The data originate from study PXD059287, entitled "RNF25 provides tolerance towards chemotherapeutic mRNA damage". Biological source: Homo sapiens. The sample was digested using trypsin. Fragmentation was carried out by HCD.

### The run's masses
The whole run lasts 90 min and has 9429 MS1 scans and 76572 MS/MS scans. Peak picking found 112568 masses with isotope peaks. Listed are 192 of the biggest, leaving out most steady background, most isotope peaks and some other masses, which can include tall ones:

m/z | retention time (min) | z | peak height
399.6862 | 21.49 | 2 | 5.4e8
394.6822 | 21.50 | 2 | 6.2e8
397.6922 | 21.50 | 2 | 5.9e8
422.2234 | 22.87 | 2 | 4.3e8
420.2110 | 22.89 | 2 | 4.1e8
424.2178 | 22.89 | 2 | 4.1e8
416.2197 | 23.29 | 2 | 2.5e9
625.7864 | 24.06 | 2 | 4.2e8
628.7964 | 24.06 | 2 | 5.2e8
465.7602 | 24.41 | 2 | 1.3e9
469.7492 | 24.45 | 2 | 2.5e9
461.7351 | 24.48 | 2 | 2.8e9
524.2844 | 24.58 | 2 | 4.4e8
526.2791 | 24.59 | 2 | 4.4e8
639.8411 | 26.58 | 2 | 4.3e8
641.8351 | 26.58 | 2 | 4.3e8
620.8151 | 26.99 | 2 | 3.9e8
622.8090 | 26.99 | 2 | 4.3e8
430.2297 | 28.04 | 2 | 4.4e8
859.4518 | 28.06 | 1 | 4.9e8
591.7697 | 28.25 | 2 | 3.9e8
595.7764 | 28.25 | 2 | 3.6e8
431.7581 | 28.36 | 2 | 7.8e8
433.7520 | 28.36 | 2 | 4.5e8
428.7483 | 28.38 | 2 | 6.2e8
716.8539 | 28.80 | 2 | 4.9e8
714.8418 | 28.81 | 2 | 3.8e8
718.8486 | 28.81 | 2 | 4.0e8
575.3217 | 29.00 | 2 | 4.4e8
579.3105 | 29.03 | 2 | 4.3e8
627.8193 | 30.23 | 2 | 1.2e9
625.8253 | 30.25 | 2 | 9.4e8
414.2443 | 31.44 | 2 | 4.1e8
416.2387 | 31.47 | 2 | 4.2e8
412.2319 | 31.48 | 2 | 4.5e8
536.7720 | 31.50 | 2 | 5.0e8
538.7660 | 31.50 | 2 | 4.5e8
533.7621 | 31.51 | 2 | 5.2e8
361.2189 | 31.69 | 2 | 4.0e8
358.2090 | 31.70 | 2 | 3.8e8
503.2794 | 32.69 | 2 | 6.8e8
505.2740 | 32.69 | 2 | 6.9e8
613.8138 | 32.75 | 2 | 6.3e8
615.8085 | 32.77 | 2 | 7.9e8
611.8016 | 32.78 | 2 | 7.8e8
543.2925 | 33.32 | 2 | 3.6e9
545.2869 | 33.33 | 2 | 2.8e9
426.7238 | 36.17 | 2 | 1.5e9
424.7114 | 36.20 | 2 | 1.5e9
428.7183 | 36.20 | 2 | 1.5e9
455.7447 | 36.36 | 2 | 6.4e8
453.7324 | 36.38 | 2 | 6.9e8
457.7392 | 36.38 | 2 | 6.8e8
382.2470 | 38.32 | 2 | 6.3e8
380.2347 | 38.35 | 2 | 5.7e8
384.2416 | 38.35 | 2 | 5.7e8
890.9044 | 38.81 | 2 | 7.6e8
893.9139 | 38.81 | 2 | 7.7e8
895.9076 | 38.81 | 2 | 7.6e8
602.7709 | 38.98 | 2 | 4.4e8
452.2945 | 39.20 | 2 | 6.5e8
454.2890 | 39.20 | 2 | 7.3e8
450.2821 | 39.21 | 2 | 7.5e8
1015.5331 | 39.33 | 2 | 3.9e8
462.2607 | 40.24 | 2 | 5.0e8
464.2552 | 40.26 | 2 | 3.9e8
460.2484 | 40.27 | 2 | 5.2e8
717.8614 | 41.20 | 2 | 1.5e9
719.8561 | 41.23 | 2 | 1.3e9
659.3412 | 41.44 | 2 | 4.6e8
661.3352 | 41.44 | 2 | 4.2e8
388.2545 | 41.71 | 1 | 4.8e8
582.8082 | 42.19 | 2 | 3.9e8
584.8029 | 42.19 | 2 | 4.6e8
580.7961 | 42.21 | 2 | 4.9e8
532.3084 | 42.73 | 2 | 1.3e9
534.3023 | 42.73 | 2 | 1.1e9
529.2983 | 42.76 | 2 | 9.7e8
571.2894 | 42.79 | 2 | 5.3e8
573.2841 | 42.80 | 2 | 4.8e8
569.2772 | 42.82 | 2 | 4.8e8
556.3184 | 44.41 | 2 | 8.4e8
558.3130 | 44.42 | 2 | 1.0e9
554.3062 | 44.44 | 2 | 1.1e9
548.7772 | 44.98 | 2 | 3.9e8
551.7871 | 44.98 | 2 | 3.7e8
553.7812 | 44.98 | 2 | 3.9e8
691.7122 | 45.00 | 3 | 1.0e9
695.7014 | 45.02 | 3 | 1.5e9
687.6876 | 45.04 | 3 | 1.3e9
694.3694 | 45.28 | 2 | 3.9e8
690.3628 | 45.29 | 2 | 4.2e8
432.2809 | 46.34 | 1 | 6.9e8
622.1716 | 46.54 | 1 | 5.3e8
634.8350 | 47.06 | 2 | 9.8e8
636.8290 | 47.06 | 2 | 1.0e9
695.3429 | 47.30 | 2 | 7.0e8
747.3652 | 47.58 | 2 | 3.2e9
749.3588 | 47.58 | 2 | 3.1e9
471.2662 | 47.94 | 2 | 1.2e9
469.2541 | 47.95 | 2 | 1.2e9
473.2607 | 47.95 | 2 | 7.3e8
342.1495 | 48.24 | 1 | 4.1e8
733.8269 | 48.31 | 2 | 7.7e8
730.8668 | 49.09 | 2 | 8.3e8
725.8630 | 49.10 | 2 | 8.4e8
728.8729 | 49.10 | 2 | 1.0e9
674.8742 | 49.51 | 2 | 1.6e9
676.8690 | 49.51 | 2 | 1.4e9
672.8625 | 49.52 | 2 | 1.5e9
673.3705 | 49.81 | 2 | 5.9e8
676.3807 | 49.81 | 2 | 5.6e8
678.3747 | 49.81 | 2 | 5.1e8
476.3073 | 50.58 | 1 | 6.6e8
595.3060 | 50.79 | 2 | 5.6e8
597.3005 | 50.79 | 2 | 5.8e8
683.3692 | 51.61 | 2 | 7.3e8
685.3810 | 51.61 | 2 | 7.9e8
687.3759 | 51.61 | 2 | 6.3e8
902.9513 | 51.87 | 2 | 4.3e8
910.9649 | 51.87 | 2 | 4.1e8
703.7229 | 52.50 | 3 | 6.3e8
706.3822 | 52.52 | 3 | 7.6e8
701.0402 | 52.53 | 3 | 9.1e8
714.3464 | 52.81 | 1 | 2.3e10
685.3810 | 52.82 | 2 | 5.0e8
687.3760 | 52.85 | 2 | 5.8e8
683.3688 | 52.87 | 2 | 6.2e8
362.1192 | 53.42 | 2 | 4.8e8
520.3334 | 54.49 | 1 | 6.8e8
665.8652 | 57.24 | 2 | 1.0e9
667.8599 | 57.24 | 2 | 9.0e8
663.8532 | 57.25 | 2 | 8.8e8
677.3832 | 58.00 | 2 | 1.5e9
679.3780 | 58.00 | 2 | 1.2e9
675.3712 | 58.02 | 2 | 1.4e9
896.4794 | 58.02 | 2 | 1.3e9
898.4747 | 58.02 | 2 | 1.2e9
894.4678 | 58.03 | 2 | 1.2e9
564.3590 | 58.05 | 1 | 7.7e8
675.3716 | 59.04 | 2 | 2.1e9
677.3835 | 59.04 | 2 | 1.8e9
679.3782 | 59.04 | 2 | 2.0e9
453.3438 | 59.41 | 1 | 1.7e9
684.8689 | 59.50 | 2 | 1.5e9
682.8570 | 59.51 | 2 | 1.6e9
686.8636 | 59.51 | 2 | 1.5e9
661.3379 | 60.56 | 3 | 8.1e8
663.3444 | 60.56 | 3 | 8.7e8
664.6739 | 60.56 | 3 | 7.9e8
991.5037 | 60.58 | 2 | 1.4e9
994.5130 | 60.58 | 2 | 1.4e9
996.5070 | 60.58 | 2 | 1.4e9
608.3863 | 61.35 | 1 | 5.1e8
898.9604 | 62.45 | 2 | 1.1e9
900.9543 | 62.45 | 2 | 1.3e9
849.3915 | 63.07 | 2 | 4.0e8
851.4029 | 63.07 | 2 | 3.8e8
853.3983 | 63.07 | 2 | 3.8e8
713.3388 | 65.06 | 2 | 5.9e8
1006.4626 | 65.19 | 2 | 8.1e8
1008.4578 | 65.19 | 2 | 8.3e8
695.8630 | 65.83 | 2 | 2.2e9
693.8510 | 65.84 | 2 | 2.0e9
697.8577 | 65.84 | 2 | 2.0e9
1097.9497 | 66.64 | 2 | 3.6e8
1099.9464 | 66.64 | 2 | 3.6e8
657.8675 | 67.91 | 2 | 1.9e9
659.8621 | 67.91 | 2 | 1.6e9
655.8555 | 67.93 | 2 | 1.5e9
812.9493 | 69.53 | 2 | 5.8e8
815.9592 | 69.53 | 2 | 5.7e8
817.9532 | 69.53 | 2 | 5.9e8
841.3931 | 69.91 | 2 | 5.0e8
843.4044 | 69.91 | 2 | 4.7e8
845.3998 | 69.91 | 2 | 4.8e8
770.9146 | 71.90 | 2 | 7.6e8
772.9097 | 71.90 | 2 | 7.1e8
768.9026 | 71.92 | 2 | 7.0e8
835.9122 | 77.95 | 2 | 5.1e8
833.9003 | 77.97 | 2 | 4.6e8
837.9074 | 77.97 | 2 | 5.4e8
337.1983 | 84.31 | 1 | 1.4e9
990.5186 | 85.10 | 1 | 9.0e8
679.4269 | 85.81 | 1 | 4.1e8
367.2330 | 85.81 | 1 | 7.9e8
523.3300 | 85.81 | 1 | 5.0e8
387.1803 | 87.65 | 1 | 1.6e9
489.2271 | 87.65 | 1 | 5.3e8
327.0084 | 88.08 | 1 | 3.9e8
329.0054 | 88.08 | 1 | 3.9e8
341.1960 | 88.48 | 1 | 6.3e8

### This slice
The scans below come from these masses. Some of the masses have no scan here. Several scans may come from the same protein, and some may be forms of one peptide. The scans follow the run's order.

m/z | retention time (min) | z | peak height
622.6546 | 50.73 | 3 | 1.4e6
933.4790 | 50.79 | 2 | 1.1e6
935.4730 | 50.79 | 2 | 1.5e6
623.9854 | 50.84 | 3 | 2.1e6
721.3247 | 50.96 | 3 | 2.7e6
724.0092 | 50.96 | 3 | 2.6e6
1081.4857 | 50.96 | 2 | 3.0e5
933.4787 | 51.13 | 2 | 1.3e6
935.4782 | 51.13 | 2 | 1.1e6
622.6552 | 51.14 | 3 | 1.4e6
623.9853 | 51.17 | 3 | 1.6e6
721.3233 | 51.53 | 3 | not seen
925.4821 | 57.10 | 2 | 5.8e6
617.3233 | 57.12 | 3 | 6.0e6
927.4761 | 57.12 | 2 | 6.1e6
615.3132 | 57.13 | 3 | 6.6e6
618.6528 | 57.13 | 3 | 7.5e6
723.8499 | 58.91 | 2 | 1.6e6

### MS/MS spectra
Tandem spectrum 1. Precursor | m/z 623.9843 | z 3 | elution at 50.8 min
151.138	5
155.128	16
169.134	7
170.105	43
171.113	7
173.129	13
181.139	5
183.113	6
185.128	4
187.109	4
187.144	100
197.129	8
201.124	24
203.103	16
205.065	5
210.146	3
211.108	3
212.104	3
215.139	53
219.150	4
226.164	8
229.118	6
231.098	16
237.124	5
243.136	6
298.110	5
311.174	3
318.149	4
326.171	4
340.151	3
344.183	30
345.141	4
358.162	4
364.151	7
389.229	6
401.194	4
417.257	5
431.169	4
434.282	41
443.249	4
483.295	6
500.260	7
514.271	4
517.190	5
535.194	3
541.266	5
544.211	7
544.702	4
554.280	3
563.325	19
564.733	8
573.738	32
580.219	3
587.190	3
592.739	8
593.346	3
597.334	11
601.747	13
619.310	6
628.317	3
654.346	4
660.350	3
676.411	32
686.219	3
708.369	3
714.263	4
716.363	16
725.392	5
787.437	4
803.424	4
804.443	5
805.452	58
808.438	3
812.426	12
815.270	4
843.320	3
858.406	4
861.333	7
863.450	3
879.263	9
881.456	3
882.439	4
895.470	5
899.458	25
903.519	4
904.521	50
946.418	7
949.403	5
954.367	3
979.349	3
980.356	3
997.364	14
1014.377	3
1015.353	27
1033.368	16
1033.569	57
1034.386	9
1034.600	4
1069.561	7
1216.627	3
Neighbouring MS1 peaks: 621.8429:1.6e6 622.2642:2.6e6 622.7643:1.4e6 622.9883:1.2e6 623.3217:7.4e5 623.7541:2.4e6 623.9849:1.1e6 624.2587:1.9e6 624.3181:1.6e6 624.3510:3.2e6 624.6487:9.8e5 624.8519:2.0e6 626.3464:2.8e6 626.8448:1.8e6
Annotated peaks:
899.458  y8
203.103  a2
231.098  b2
812.426  y7
597.334  y5
1069.561  y10
483.295  y4
725.392  y6
541.266  b5
654.346  b6
345.141  b3
185.128  y1
858.406  b8
882.439  y8-NH3
708.369  y6-NH3
881.456  y8-H2O
Best match: TENPVIM(ox)GLSSQNGQLR(+10) (prob. 90%)

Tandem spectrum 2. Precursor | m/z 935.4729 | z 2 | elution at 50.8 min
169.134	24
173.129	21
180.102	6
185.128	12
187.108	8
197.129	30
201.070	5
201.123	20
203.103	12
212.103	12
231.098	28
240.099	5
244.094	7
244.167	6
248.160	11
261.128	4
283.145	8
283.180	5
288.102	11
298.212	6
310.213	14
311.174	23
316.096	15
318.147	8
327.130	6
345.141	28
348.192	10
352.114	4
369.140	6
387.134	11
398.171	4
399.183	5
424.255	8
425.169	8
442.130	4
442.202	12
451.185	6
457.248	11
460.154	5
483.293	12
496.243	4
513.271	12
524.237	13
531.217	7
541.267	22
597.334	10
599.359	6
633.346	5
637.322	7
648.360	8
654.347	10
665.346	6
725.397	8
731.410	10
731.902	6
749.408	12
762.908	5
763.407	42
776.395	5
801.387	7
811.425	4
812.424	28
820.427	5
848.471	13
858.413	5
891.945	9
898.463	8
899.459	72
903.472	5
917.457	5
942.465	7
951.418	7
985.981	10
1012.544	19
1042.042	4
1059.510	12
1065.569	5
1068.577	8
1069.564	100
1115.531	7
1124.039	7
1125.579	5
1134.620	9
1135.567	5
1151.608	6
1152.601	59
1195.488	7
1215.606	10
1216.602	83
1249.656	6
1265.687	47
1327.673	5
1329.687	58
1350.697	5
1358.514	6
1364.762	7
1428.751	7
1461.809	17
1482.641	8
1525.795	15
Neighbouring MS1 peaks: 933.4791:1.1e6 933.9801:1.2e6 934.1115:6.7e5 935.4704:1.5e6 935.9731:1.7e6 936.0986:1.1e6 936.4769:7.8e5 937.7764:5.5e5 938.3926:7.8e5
Same neutral mass as scan 1, at another charge and at about the same time. Shared peaks include that scan's b8, y1, y4, y5, y6, y7, y8 and y10.
Annotated peaks:
1069.564  y10
1216.602  y11
899.459  y8
1152.601  y11-CH4SO
1329.687  y12
1265.687  y12-CH4SO
763.407  y14++
197.129  PV internal
345.141  b3
231.098  b2
812.424  y7
169.134  PV-CO internal
311.174  NPV internal
541.267  b5
173.129  LS-CO internal
201.123  LS internal
1012.544  y9
1461.809  y14-CH4SO
1525.795  y14
310.213  PVI internal
524.237  b5-NH3
212.103  NP internal
513.271  a5
185.128  y1
203.103  a2
483.293  y4
457.248  PVIM(ox) internal
654.347  b6
597.334  y5
731.410  y14-CH4SO++
725.397  y6
318.147  IM(ox)G internal
424.255  NPVI internal
425.169  b4-NH3
244.094  EN internal
801.387  b7
637.322  b6-NH3
1428.751  y13
1364.762  y13-CH4SO
298.212  y2
327.130  b3-H2O
665.346  y12++
633.346  y12-CH4SO++
903.472  parent-CH4SO++
820.427  y15++
858.413  b8
261.128  IM(ox) internal
811.425  y15-H2O++
Best match: TENPVIM(ox)GLSSQNGQLR(+10) (prob. 99%)

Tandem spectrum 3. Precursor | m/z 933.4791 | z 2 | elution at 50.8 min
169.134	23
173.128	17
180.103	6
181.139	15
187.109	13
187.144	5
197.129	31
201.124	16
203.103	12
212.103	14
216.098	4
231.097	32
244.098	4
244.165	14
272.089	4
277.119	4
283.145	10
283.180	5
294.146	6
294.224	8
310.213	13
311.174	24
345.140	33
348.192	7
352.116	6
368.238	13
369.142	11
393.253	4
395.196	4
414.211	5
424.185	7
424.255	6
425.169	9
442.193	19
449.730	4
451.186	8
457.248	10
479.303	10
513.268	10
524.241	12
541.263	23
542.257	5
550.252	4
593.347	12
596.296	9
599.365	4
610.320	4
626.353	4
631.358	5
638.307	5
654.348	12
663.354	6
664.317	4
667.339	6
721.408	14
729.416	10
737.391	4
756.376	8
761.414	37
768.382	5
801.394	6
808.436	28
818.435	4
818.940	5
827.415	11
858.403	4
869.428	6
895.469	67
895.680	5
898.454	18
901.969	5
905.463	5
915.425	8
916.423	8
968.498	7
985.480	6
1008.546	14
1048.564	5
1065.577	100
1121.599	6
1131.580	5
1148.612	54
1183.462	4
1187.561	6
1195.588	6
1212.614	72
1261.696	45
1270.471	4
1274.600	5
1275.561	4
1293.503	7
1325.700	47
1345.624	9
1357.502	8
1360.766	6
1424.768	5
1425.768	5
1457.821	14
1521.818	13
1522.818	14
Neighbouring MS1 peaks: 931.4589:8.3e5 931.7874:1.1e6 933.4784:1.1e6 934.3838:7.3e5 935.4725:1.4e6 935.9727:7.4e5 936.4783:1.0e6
Relative to scan 1, this peptide measures about 3.99 Da lighter. The peaks in common include that scan's b2, b3, b5, b6 and b8. Shifted by that mass: that scan's y1 to 181.139, y4 to 479.303, y5 to 593.347, y6 to 721.408, y7 to 808.436.
Annotated peaks:
1065.577  y10
1212.614  y11
895.469  y8
1148.612  y11-CH4SO
1325.700  y12
1261.696  y12-CH4SO
761.414  y14++
345.140  b3
231.097  b2
197.129  PV internal
808.436  y7
311.174  NPV internal
169.134  PV-CO internal
541.263  b5
442.193  b4
173.128  LS-CO internal
201.124  LS internal
181.139  y1
1008.546  y9
1457.821  y14-CH4SO
212.103  NP internal
721.408  y6
1522.818  y14 M+1
1521.818  y14
310.213  PVI internal
593.347  y5
203.103  a2
654.348  b6
524.241  b5-NH3
729.416  y14-CH4SO++
479.303  y4
513.268  a5
457.248  PVIM(ox) internal
425.169  b4-NH3
294.224  y2
424.185  b4-H2O
1360.766  y13-CH4SO
1195.588  y11-NH3
663.354  y12++
424.255  NPVI internal
818.940  y15++ M+1
1425.768  y13 M+1
1424.768  y13
626.353  a6
818.435  y15++
858.403  b8
216.098  SQ internal
Best match: TENPVIM(ox)GLSSQNGQLR(+6) (prob. 99%)

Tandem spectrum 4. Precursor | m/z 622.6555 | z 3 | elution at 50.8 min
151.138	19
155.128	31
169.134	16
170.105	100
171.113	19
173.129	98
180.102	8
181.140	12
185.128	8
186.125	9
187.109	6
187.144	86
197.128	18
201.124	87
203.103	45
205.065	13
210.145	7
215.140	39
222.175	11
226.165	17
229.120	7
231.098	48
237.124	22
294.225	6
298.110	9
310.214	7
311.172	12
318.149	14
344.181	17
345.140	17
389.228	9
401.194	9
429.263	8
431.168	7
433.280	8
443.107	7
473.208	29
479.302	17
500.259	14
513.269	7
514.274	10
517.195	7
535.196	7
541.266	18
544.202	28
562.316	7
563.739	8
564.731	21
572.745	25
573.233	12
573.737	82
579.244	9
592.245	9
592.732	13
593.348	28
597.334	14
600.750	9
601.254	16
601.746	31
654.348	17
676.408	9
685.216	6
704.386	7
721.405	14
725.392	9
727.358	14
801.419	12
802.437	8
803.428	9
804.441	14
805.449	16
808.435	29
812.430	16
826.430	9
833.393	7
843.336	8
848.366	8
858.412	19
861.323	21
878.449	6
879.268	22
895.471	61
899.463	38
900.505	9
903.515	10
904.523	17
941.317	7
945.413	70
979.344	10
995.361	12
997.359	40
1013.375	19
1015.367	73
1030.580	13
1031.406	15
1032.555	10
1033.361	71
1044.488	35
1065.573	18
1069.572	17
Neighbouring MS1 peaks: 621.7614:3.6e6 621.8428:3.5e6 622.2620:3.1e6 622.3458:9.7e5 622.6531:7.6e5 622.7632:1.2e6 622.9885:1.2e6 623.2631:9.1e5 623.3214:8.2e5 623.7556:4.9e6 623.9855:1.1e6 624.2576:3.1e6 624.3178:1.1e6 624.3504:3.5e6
Same neutral mass as scan 3, in a different charge state and at about the same time. Shared peaks include that scan's y1, y2, y4, y5, y6, y7, y8 and y10.
Annotated peaks:
895.471  y8
231.098  b2
203.103  a2
808.435  y7
593.348  y5
858.412  b8
541.266  b5
1065.573  y10
345.140  b3
654.348  b6
479.302  y4
721.405  y6
181.140  y1
513.269  a5
704.386  y6-NH3
294.225  y2
878.449  y8-NH3
Best match: TENPVIM(ox)GLSSQNGQLR(+6) (prob. 99%)

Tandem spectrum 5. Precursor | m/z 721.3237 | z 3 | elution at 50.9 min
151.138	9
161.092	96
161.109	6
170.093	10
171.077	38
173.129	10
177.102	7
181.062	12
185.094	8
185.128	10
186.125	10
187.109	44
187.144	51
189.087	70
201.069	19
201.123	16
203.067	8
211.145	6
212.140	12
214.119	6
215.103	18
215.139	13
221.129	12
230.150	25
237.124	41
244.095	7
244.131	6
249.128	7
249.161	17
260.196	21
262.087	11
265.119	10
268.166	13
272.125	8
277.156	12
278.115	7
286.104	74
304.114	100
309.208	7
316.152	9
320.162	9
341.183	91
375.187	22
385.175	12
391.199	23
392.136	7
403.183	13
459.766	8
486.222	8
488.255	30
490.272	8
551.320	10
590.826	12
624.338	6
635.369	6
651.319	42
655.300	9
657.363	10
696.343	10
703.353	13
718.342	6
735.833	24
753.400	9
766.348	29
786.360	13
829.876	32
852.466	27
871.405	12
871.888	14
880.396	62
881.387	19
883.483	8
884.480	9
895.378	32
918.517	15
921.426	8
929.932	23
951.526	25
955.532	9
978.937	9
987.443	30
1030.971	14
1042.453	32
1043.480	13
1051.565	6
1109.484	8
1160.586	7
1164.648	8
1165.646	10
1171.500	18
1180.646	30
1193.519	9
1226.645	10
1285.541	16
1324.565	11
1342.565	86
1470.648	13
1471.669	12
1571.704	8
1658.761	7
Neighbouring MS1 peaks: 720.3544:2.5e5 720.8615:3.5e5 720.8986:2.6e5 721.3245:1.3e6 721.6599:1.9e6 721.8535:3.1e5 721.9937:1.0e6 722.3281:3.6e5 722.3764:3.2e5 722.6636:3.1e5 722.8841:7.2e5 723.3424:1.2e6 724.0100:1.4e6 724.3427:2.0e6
Annotated peaks:
304.114  b3
161.092  a2
1342.565  y10
286.104  b3-H2O
189.087  b2
880.396  y14++
187.109  DV-CO internal
651.319  y4
171.077  b2-H2O
895.378  y6
1042.453  y7
829.876  y13++
987.443  y16++
488.255  y3
766.348  y5
230.150  TK internal
735.833  y11++
929.932  y15++
375.187  a4
260.196  y2
1171.500  y8
215.103  DV internal
201.123  VT internal
1285.541  y9
1030.971  y17++
871.888  y14-NH3++
786.360  y12++
403.183  b4
1470.648  y11
212.140  TK-H2O internal
385.175  b4-H2O
1324.565  y10-H2O
186.125  KG internal
173.129  VT-CO internal
978.937  y16-NH3++
316.152  DVT internal
486.222  b5-H2O
203.067  SD internal
1571.704  y12
921.426  y15-NH3++
244.095  NE internal
Best match: TSDVTSTKGNEFEDYC[+125.0477]LK (prob. 90%)

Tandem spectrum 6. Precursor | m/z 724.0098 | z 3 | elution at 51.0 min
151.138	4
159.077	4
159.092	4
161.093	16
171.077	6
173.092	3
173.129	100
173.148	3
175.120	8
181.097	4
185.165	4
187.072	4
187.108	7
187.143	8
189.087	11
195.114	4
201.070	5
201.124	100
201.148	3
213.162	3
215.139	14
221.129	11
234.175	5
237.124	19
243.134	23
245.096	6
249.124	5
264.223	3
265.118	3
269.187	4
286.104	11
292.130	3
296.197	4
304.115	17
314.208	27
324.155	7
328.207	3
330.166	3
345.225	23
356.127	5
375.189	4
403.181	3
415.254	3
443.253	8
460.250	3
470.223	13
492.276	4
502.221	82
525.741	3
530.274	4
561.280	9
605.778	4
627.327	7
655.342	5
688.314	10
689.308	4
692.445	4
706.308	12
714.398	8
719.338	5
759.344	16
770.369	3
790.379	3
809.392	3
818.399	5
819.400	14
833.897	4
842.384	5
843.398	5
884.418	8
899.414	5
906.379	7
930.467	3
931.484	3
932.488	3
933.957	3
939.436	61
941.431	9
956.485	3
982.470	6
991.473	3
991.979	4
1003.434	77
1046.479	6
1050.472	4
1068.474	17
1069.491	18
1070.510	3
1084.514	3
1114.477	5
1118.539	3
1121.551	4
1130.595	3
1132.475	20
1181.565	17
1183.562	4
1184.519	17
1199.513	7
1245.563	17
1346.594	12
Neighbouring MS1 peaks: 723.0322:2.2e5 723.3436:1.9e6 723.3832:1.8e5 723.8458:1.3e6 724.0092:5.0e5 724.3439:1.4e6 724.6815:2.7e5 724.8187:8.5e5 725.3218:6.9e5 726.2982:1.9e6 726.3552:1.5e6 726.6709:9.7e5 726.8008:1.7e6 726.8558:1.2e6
Compared with scan 5, the neutral mass is about 8.06 Da heavier. Shared peaks include scan 5's b2, b3 and b4. Moved by the same mass, divided by the ion's charge: scan 5's y12++ to 790.379, y13++ to 833.897, y14++ to 884.418, y15++ to 933.957, y16++ to 991.473.
Annotated peaks:
304.115  b3
161.093  a2
1346.594  y10
189.087  b2
286.104  b3-H2O
884.418  y14++
1046.479  y7
982.470  y16-H2O++
171.077  b2-H2O
655.342  y4
899.414  y6
991.979  y16++ M+1
833.897  y13++
151.138  y1
492.276  y3
375.189  a4
403.181  b4
264.223  y2
770.369  y5
790.379  y12++
933.957  y15++
991.473  y16++
Best match: TSDVTSTK[+4.0251]GNEFEDYC[+125.0477]LK[+4.0251] (prob. 90%)

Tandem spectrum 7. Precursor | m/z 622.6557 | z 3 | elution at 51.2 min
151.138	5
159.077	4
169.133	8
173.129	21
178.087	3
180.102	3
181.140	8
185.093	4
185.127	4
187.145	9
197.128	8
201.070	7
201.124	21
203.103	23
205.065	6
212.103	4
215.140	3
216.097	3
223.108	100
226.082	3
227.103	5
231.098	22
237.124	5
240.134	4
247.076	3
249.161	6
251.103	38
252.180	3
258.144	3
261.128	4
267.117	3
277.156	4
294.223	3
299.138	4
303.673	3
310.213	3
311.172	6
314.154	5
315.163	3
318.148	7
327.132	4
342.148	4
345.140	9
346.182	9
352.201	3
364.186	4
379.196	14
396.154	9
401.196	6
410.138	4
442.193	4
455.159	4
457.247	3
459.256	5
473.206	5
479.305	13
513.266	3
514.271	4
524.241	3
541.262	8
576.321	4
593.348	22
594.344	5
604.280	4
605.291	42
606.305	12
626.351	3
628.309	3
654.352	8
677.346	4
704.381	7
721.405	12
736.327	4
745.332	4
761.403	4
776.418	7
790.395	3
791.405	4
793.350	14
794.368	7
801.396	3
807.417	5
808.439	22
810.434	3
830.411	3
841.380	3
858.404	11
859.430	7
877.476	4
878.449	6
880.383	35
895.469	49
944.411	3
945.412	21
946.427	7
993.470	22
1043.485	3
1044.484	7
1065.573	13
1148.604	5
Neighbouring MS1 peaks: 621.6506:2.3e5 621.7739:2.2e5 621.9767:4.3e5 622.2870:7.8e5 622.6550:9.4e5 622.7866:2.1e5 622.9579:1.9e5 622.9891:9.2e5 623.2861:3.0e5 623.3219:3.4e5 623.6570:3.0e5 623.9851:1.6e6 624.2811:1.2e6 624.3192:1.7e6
Same precursor as scan 4 and at about the same time. The peaks in common include that scan's y1, y2, y4, y5, y6, y7, y8 and y10.
Annotated peaks:
895.469  y8
203.103  a2
231.098  b2
808.439  y7
593.348  y5
479.305  y4
1065.573  y10
721.405  y6
858.404  b8
345.140  b3
541.262  b5
181.140  y1
654.352  b6
318.148  IM(ox)G internal
704.381  y6-NH3
878.449  y8-NH3
311.172  NPV internal
761.403  y14++
791.405  y7-NH3
514.271  PVIM(ox)G internal
442.193  b4
576.321  y5-NH3
240.134  GLS-H2O internal
327.132  b3-H2O
294.223  y2
841.380  b8-NH3
310.213  PVI internal
830.411  a8
513.266  a5
524.241  b5-NH3
457.247  PVIM(ox) internal
626.351  a6
258.144  GLS internal
Best match: TENPVIM(ox)GLSSQNGQLR(+6) (prob. 99%)

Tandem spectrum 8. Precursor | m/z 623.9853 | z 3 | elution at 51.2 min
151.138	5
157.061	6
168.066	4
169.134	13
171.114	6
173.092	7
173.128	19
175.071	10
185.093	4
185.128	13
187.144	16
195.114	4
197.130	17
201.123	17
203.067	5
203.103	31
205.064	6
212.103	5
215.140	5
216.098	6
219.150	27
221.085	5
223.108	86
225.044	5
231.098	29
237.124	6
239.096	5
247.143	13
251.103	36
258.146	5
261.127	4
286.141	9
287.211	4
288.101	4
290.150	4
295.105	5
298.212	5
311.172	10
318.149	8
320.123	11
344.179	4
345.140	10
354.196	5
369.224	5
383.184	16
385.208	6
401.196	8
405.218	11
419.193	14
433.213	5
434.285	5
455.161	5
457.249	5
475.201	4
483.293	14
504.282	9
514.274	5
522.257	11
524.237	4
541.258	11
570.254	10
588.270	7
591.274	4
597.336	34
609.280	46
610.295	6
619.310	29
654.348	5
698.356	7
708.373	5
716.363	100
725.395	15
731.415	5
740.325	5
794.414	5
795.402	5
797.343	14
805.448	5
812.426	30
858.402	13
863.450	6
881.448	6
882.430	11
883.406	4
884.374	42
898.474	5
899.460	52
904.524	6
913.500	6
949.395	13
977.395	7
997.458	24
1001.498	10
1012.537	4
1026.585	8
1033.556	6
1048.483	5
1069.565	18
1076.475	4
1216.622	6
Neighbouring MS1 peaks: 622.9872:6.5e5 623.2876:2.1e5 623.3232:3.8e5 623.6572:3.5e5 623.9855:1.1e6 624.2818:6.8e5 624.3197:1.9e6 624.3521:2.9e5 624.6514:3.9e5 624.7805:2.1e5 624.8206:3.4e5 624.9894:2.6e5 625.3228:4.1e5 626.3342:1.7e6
The same neutral mass as scan 2, at another charge and at about the same time. Shared peaks include that scan's y2, y4, y5, y6, y7, y8, y9 and y10.
Annotated peaks:
899.460  y8
597.336  y5
203.103  a2
812.426  y7
231.098  b2
1069.565  y10
725.395  y6
483.293  y4
858.402  b8
185.128  y1
882.430  y8-NH3
541.258  b5
311.172  NPV internal
345.140  b3
318.149  IM(ox)G internal
881.448  y8-H2O
794.414  y7-H2O
654.348  b6
795.402  y7-NH3
258.146  GLS internal
457.249  PVIM(ox) internal
298.212  y2
708.373  y6-NH3
514.274  PVIM(ox)G internal
524.237  b5-NH3
1012.537  y9
Best match: TENPVIM(ox)GLSSQNGQLR(+10) (prob. 99%)

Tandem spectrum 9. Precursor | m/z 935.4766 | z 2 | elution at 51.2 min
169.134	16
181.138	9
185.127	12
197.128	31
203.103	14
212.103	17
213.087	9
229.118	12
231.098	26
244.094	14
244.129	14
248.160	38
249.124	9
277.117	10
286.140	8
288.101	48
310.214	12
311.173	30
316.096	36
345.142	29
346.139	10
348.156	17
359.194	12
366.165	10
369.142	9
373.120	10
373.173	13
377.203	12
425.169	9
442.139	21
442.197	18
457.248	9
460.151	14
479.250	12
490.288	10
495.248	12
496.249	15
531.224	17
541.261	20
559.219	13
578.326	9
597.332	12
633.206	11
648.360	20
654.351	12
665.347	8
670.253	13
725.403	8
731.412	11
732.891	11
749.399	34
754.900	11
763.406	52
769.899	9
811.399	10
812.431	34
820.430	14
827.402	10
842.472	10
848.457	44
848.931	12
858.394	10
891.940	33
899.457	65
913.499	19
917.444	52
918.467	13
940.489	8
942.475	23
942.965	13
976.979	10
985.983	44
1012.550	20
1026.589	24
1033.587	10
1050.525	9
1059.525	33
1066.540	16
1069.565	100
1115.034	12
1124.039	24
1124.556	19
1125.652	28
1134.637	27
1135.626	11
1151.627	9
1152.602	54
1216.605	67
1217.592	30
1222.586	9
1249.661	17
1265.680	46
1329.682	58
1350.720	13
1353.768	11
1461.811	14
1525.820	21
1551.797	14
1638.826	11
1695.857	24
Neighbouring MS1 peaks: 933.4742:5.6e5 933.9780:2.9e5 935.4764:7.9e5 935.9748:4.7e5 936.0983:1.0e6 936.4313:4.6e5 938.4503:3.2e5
Same neutral mass as scan 8, in a different charge state and at about the same time. Shared peaks include that scan's b8, y1, y5, y6, y7, y8, y9 and y10.
Annotated peaks:
1069.565  y10
1216.605  y11
899.457  y8
1329.682  y12
1152.602  y11-CH4SO
763.406  y14++
1265.680  y12-CH4SO
812.431  y7
311.173  NPV internal
345.142  b3
231.098  b2
1525.820  y14
541.261  b5
1012.550  y9
442.197  b4
820.430  y15++
203.103  a2
1461.811  y14-CH4SO
185.127  y1
310.214  PVI internal
597.332  y5
654.351  b6
731.412  y14-CH4SO++
754.900  y14-NH3++
858.394  b8
425.169  b4-NH3
457.248  PVIM(ox) internal
213.087  b2-H2O
665.347  y12++
725.403  y6
Best match: TENPVIM(ox)GLSSQNGQLR(+10) (prob. 99%)

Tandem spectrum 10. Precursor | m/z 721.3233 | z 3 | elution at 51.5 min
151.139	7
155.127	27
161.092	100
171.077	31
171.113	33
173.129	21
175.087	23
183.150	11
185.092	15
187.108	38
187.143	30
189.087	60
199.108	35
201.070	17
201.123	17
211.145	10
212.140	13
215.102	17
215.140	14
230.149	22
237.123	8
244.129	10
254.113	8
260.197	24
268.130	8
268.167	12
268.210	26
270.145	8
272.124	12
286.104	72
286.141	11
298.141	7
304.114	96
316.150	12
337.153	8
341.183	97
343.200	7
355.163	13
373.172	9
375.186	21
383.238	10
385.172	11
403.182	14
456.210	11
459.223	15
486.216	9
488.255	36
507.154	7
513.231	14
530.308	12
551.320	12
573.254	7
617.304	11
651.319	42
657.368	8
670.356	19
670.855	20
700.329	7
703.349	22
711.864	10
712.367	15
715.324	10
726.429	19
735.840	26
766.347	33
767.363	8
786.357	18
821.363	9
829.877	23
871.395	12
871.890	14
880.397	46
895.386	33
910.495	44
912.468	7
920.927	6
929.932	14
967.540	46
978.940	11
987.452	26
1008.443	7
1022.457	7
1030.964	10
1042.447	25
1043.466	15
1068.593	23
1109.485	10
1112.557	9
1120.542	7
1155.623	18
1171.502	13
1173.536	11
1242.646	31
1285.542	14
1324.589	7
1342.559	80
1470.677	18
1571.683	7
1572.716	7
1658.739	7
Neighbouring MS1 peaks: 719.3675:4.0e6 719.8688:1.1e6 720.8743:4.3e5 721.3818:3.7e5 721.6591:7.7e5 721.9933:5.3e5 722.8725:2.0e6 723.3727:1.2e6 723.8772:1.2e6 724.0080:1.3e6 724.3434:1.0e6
Same precursor as scan 5. Recurring here: scan 5's y11, y11++, y12++, y13++, y14++, y15++, y16++ and y17++.
Annotated peaks:
161.092  a2
304.114  b3
1342.559  y10
286.104  b3-H2O
189.087  b2
880.397  y14++
651.319  y4
187.108  DV-CO internal
488.255  y3
895.386  y6
766.347  y5
171.077  b2-H2O
987.452  y16++
735.840  y11++
1042.447  y7
260.197  y2
829.877  y13++
230.149  TK internal
375.186  a4
173.129  VT-CO internal
786.357  y12++
1470.677  y11
215.102  DV internal
201.123  VT internal
403.182  b4
929.932  y15++
871.890  y14-NH3++
1285.542  y9
212.140  TK-H2O internal
1171.502  y8
316.150  DVT internal
871.395  y14-H2O++
385.172  b4-H2O
978.940  y16-NH3++
1030.964  y17++
715.324  parent-H2O+++
821.363  y13-NH3++
486.216  b5-H2O
1022.457  y17-NH3++
573.254  b6-H2O
1008.443  b17++
1658.739  y13
298.141  DVT-H2O internal
507.154  DYC[+125.0477] internal
920.927  y15-H2O++
Best match: TSDVTSTKGNEFEDYC[+125.0477]LK (prob. 90%)

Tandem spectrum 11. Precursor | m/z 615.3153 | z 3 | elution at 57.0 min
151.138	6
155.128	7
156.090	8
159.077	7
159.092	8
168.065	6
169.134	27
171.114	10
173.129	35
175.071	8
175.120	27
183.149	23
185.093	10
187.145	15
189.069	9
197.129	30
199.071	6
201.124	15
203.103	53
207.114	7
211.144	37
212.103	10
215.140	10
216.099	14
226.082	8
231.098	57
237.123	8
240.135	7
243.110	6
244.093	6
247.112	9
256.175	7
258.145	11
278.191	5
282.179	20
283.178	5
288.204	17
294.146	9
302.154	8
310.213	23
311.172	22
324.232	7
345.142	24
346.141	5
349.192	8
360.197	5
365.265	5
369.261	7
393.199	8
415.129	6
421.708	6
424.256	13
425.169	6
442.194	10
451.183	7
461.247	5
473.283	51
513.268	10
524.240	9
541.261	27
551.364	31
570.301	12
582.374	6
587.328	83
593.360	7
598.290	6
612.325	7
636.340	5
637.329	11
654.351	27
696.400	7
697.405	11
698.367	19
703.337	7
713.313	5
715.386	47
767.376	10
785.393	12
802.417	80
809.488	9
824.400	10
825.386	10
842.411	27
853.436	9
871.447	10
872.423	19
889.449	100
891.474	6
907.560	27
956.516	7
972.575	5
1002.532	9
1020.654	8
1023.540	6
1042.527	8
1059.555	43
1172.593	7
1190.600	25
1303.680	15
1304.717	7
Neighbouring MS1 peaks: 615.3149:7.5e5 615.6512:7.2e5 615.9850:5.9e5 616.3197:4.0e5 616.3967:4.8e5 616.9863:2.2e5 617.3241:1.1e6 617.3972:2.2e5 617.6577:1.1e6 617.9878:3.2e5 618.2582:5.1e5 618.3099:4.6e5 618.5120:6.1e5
Against scan 3, this peptide measures about 22.02 Da lighter. The peaks in common include that scan's b2, b3, b4, b5 and b6. Moved by the same mass: that scan's y11 to 1190.600, y12 to 1303.680.
Annotated peaks:
889.449  y8
587.328  y5
802.417  y7
231.098  b2
203.103  a2
473.283  y4
715.386  y6
1059.555  y10
173.129  LS-CO internal
197.129  PV internal
654.351  b6
175.120  y1
541.261  b5
842.411  b8
169.134  PV-CO internal
1190.600  y11
345.142  b3
310.213  PVI internal
311.172  NPV internal
698.367  y6-NH3
872.423  y8-NH3
288.204  y2
201.124  LS internal
1303.680  y12
216.099  SQ internal
424.256  NPVI internal
785.393  b7
570.301  y5-NH3
258.145  GLS internal
637.329  b6-NH3
824.400  b8-H2O
513.268  a5
825.386  b8-NH3
171.114  GL internal
871.447  y8-H2O
212.103  NP internal
442.194  b4
767.376  b7-H2O
1002.532  y9
189.069  MG internal
524.240  b5-NH3
175.071  SS internal
393.199  y7-NH3++
226.082  EN-H2O internal
302.154  IMG internal
1042.527  b10
1172.593  y11-H2O
240.135  GLS-H2O internal
425.169  b4-NH3
244.093  EN internal
243.110  QN internal
636.340  b6-H2O
Best match: TENPVIMGLSSQNGQLR (prob. 99%)

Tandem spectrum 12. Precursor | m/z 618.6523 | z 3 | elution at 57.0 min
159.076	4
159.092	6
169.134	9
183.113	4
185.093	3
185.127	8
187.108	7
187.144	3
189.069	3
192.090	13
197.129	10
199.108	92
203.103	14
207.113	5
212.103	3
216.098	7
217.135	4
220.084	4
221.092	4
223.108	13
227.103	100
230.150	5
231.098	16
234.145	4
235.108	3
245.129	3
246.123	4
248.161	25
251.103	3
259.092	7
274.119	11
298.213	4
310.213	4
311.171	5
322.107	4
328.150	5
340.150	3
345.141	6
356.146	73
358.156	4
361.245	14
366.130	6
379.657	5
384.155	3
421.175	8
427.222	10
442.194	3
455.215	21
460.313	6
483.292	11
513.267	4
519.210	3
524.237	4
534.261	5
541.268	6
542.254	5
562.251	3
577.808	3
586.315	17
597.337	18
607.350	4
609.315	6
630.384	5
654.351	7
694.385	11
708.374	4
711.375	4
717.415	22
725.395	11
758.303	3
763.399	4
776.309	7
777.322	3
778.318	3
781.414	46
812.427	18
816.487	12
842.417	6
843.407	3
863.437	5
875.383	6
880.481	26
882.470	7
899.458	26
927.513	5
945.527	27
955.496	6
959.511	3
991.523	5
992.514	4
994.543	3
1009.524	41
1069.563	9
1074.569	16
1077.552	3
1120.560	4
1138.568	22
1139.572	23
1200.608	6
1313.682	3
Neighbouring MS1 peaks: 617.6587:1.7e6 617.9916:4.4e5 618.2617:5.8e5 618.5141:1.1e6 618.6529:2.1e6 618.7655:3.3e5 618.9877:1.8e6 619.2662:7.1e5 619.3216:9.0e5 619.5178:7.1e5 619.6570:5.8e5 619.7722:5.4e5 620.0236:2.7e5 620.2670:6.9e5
Against scan 11, the neutral mass is about 10.01 Da heavier. Shared peaks include that scan's b2, b3, b4, b5, b6 and b8. Moved by the same mass: scan 11's y1 to 185.127, y2 to 298.213, y4 to 483.292, y5 to 597.337, y6 to 725.395.
Annotated peaks:
899.458  y8
597.337  y5
812.427  y7
231.098  b2
203.103  a2
725.395  y6
483.292  y4
1069.563  y10
185.127  y1
654.351  b6
842.417  b8
1200.608  y11
541.268  b5
345.141  b3
955.496  b9
708.374  y6-NH3
524.237  b5-NH3
513.267  a5
298.213  y2
1313.682  y12
442.194  b4
Best match: TENPVIMGLSSQNGQLR(+10) (prob. 99%)

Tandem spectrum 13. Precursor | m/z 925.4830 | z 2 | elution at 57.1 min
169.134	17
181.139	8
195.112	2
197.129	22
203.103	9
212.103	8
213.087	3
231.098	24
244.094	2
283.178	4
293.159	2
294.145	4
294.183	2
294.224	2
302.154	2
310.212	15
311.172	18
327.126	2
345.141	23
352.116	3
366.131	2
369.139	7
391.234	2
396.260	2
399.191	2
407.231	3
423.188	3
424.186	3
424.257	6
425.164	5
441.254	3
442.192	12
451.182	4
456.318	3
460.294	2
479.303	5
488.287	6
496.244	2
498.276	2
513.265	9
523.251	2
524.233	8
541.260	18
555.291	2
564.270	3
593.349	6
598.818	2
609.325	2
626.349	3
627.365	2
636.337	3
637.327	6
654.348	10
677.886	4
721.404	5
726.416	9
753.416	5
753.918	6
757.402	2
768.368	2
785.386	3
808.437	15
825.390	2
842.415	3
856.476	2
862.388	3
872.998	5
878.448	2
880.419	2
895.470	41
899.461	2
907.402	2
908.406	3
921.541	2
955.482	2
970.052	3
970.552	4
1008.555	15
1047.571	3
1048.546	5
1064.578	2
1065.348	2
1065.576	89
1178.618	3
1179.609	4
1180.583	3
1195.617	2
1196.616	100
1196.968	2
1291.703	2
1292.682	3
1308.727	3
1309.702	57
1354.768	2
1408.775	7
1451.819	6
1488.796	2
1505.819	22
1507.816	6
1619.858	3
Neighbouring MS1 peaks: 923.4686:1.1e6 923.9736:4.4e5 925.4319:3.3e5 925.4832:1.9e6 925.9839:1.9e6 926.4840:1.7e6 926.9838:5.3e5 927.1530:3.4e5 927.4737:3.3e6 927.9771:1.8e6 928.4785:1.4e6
Against scan 11, the neutral mass is about 6.03 Da heavier. Shared peaks include scan 11's b2, b3, b4, b5, b6, b7 and b8. Shifted by that mass: scan 11's y2 to 294.224, y4 to 479.303, y5 to 593.349, y6 to 721.404, y7 to 808.437.
Annotated peaks:
1196.616  y11
1065.576  y10
1309.702  y12
895.470  y8
231.098  b2
345.141  b3
197.129  PV internal
1505.819  y14
541.260  b5
311.172  NPV internal
169.134  PV-CO internal
808.437  y7
310.212  PVI internal
1008.555  y9
442.192  b4
654.348  b6
203.103  a2
513.265  a5
181.139  y1
212.103  NP internal
524.233  b5-NH3
1408.775  y13
753.918  y14++ M+1
593.349  y5
424.257  NPVI internal
637.327  b6-NH3
425.164  b4-NH3
721.404  y6
753.416  y14++
1048.546  y10-NH3
479.303  y4
785.386  b7
441.254  PVIM internal
626.349  a6
636.337  b6-H2O
842.415  b8
1619.858  y15
1178.618  y11-H2O
424.186  b4-H2O
213.087  b2-H2O
1292.682  y12-NH3
1047.571  y10-H2O
498.276  PVIMG internal
244.094  EN internal
1488.796  y14-NH3
294.224  y2
768.368  b7-NH3
1291.703  y12-H2O
327.126  b3-H2O
955.482  b9
523.251  b5-H2O
878.448  y8-NH3
302.154  IMG internal
598.818  y11++
825.390  b8-NH3
Best match: TENPVIMGLSSQNGQLR(+6) (prob. 99%)

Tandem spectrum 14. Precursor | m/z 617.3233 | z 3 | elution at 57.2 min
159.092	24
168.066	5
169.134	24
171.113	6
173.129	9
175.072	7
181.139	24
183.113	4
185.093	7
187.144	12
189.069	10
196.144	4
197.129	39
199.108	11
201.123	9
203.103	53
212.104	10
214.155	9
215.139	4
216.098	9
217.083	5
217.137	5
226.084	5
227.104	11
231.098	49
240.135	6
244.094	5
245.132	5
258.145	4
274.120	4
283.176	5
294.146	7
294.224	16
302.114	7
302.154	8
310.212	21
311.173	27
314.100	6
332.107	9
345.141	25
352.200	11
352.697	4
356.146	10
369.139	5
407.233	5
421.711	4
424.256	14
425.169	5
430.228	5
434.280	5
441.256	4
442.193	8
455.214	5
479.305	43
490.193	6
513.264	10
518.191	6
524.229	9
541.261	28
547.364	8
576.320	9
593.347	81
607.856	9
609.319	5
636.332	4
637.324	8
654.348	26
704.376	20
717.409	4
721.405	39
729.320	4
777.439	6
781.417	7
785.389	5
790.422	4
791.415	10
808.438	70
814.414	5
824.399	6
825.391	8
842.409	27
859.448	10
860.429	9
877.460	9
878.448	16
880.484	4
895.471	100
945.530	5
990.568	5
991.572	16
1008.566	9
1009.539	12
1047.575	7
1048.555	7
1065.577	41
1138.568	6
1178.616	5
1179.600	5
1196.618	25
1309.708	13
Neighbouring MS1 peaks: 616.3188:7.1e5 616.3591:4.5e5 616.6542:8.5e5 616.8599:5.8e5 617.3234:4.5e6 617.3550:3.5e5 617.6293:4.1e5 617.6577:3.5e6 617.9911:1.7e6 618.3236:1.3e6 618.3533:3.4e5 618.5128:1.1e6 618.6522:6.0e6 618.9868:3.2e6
The same neutral mass as scan 13, in a different charge state and at about the same time. The peaks in common include scan 13's y4, y5, y6, y7, y8, y10, y11 and y12.
Annotated peaks:
895.471  y8
593.347  y5
808.438  y7
203.103  a2
231.098  b2
479.305  y4
1065.577  y10
197.129  PV internal
721.405  y6
541.261  b5
842.409  b8
311.173  NPV internal
654.348  b6
1196.618  y11
345.141  b3
181.139  y1
169.134  PV-CO internal
310.212  PVI internal
704.376  y6-NH3
878.448  y8-NH3
294.224  y2
424.256  NPVI internal
1309.708  y12
513.264  a5
189.069  MG internal
791.415  y7-NH3
212.104  NP internal
877.460  y8-H2O
201.123  LS internal
576.320  y5-NH3
216.098  SQ internal
173.129  LS-CO internal
637.324  b6-NH3
442.193  b4
302.154  IMG internal
825.391  b8-NH3
175.072  SS internal
1048.555  y10-NH3
1047.575  y10-H2O
240.135  GLS-H2O internal
171.113  GL internal
824.399  b8-H2O
814.414  a8
1179.600  y11-NH3
244.094  EN internal
217.137  IM-CO internal
1178.616  y11-H2O
785.389  b7
226.084  EN-H2O internal
425.169  b4-NH3
245.132  IM internal
258.145  GLS internal
352.697  y6-NH3++
636.332  b6-H2O
790.422  y7-H2O
183.113  LS-H2O internal
441.256  PVIM internal
Best match: TENPVIMGLSSQNGQLR(+6) (prob. 99%)

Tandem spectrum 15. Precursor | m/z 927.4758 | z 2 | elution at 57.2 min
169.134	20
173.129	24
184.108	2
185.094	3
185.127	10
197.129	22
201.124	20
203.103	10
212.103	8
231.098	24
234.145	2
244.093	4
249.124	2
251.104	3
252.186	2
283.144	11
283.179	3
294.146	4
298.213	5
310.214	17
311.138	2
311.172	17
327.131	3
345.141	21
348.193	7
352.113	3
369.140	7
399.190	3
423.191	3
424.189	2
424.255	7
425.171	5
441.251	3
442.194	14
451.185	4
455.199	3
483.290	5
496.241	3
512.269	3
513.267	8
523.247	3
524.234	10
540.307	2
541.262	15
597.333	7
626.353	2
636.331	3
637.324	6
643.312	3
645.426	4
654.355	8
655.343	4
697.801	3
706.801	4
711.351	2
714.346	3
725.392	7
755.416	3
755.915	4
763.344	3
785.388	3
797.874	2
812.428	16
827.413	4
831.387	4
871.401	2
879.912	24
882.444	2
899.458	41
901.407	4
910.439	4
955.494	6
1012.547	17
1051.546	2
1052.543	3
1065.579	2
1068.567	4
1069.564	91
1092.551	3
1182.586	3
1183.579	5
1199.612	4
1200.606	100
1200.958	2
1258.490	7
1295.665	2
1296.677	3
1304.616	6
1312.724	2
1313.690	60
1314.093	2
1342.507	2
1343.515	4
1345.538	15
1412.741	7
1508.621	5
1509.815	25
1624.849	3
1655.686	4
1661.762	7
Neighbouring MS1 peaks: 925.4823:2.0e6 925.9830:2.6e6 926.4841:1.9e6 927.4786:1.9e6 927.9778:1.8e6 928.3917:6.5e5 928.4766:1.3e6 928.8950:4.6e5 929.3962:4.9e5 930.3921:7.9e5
Same neutral mass as scan 12, in a different charge state and at about the same time. Recurring here: that scan's y4, y5, y6, y7, y8, y10, y11 and y12.
Annotated peaks:
1200.606  y11
1069.564  y10
1313.690  y12
899.458  y8
1509.815  y14
173.129  LS-CO internal
231.098  b2
197.129  PV internal
345.141  b3
201.124  LS internal
169.134  PV-CO internal
310.214  PVI internal
1012.547  y9
311.172  NPV internal
812.428  y7
541.262  b5
442.194  b4
203.103  a2
524.234  b5-NH3
185.127  y1
212.103  NP internal
513.267  a5
654.355  b6
424.255  NPVI internal
1412.741  y13
597.333  y5
725.392  y6
955.494  b9
637.324  b6-NH3
1183.579  y11-NH3
483.290  y4
425.171  b4-NH3
298.213  y2
244.093  EN internal
755.915  y14++ M+1
1052.543  y10-NH3
1182.586  y11-H2O
755.416  y14++
785.388  b7
441.251  PVIM internal
636.331  b6-H2O
1296.677  y12-NH3
327.131  b3-H2O
523.247  b5-H2O
1295.665  y12-H2O
1051.546  y10-H2O
184.108  NP-CO internal
626.353  a6
424.189  b4-H2O
Best match: TENPVIMGLSSQNGQLR(+10) (prob. 99%)

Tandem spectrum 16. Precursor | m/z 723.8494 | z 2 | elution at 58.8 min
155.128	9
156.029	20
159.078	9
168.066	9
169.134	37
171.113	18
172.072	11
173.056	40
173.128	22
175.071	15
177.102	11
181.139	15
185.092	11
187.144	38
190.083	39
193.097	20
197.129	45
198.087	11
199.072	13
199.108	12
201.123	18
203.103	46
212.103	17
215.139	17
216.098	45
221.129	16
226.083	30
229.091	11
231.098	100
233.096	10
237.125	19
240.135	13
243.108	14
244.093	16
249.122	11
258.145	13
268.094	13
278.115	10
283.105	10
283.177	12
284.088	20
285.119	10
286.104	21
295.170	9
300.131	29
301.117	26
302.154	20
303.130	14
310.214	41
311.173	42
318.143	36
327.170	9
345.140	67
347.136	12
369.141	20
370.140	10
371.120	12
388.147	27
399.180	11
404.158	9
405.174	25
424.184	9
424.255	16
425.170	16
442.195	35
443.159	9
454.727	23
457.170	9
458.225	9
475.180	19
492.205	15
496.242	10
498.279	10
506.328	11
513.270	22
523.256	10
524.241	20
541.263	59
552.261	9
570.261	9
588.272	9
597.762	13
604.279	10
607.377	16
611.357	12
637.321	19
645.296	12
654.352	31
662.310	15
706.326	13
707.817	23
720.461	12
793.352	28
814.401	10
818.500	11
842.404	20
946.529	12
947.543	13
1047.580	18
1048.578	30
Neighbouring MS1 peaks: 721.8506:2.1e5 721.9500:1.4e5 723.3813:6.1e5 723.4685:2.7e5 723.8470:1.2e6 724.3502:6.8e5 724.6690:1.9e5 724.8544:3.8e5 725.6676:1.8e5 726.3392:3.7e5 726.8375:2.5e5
Against scan 11, this peptide measures about 397.24 Da lighter. Shared peaks include that scan's b2, b3, b4, b5, b6 and b8. Shifted by that mass: scan 11's y5 to 190.083 (y2 here), y6 to 318.143 (y3 here), y7 to 405.174 (y4 here), y8 to 492.205 (y5 here), y10 to 662.310 (y7 here).
Annotated peaks:
231.098  b2
345.140  b3
541.263  b5
203.103  a2
311.173  NPV internal
310.214  PVI internal
173.056  y2-NH3
190.083  y2
318.143  y3
442.195  b4
654.352  b6
300.131  y3-H2O
793.352  y8
388.147  y4-NH3
301.117  y3-NH3
405.174  y4
513.270  a5
302.154  IMG internal
524.241  b5-NH3
842.404  b8
475.180  y5-NH3
637.321  b6-NH3
425.170  b4-NH3
424.255  NPVI internal
492.205  y5
662.310  y7
303.130  SSQ internal
258.145  GLS internal
240.135  GLS-H2O internal
611.357  PVIMGL internal
172.072  y2-H2O
285.119  SSQ-H2O internal
523.256  b5-H2O
424.184  b4-H2O
Best match: TENPVIMGLSSQNG (prob. 99%)

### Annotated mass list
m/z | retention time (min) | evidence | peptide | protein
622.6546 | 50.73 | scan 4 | TENPVIM(ox)GLSSQNGQLR(+6) | DDX6
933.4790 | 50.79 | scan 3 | TENPVIM(ox)GLSSQNGQLR(+6) | DDX6
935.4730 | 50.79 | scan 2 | TENPVIM(ox)GLSSQNGQLR(+10) | DDX6
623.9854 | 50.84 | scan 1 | TENPVIM(ox)GLSSQNGQLR(+10) | DDX6
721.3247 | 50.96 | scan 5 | TSDVTSTKGNEFEDYC[+125.0477]LK | DDX6
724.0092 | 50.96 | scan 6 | TSDVTSTK[+4.0251]GNEFEDYC[+125.0477]LK[+4.0251] | DDX6
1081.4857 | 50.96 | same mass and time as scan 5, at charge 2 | TSDVTSTKGNEFEDYC[+125.0477]LK | DDX6
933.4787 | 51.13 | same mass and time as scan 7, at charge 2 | TENPVIM(ox)GLSSQNGQLR(+6) | DDX6
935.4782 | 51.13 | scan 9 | TENPVIM(ox)GLSSQNGQLR(+10) | DDX6
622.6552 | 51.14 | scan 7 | TENPVIM(ox)GLSSQNGQLR(+6) | DDX6
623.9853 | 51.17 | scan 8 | TENPVIM(ox)GLSSQNGQLR(+10) | DDX6
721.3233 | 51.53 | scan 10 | TSDVTSTKGNEFEDYC[+125.0477]LK | DDX6
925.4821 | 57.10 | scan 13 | TENPVIMGLSSQNGQLR(+6) | DDX6
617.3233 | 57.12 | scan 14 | TENPVIMGLSSQNGQLR(+6) | DDX6
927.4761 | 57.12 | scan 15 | TENPVIMGLSSQNGQLR(+10) | DDX6
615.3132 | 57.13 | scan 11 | TENPVIMGLSSQNGQLR | DDX6
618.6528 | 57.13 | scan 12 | TENPVIMGLSSQNGQLR(+10) | DDX6
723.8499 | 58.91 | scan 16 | TENPVIMGLSSQNG | DDX6

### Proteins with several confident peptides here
- Scans 1, 2, 3, 4, 5, 6, 7, 8, 9, 10, 11, 12, 13, 14, 15 and 16: 3 peptides of Probable ATP-dependent RNA helicase DDX6 (DDX6, P26196). These scans cover residues 6-22 and 87-104 of its 483 residues.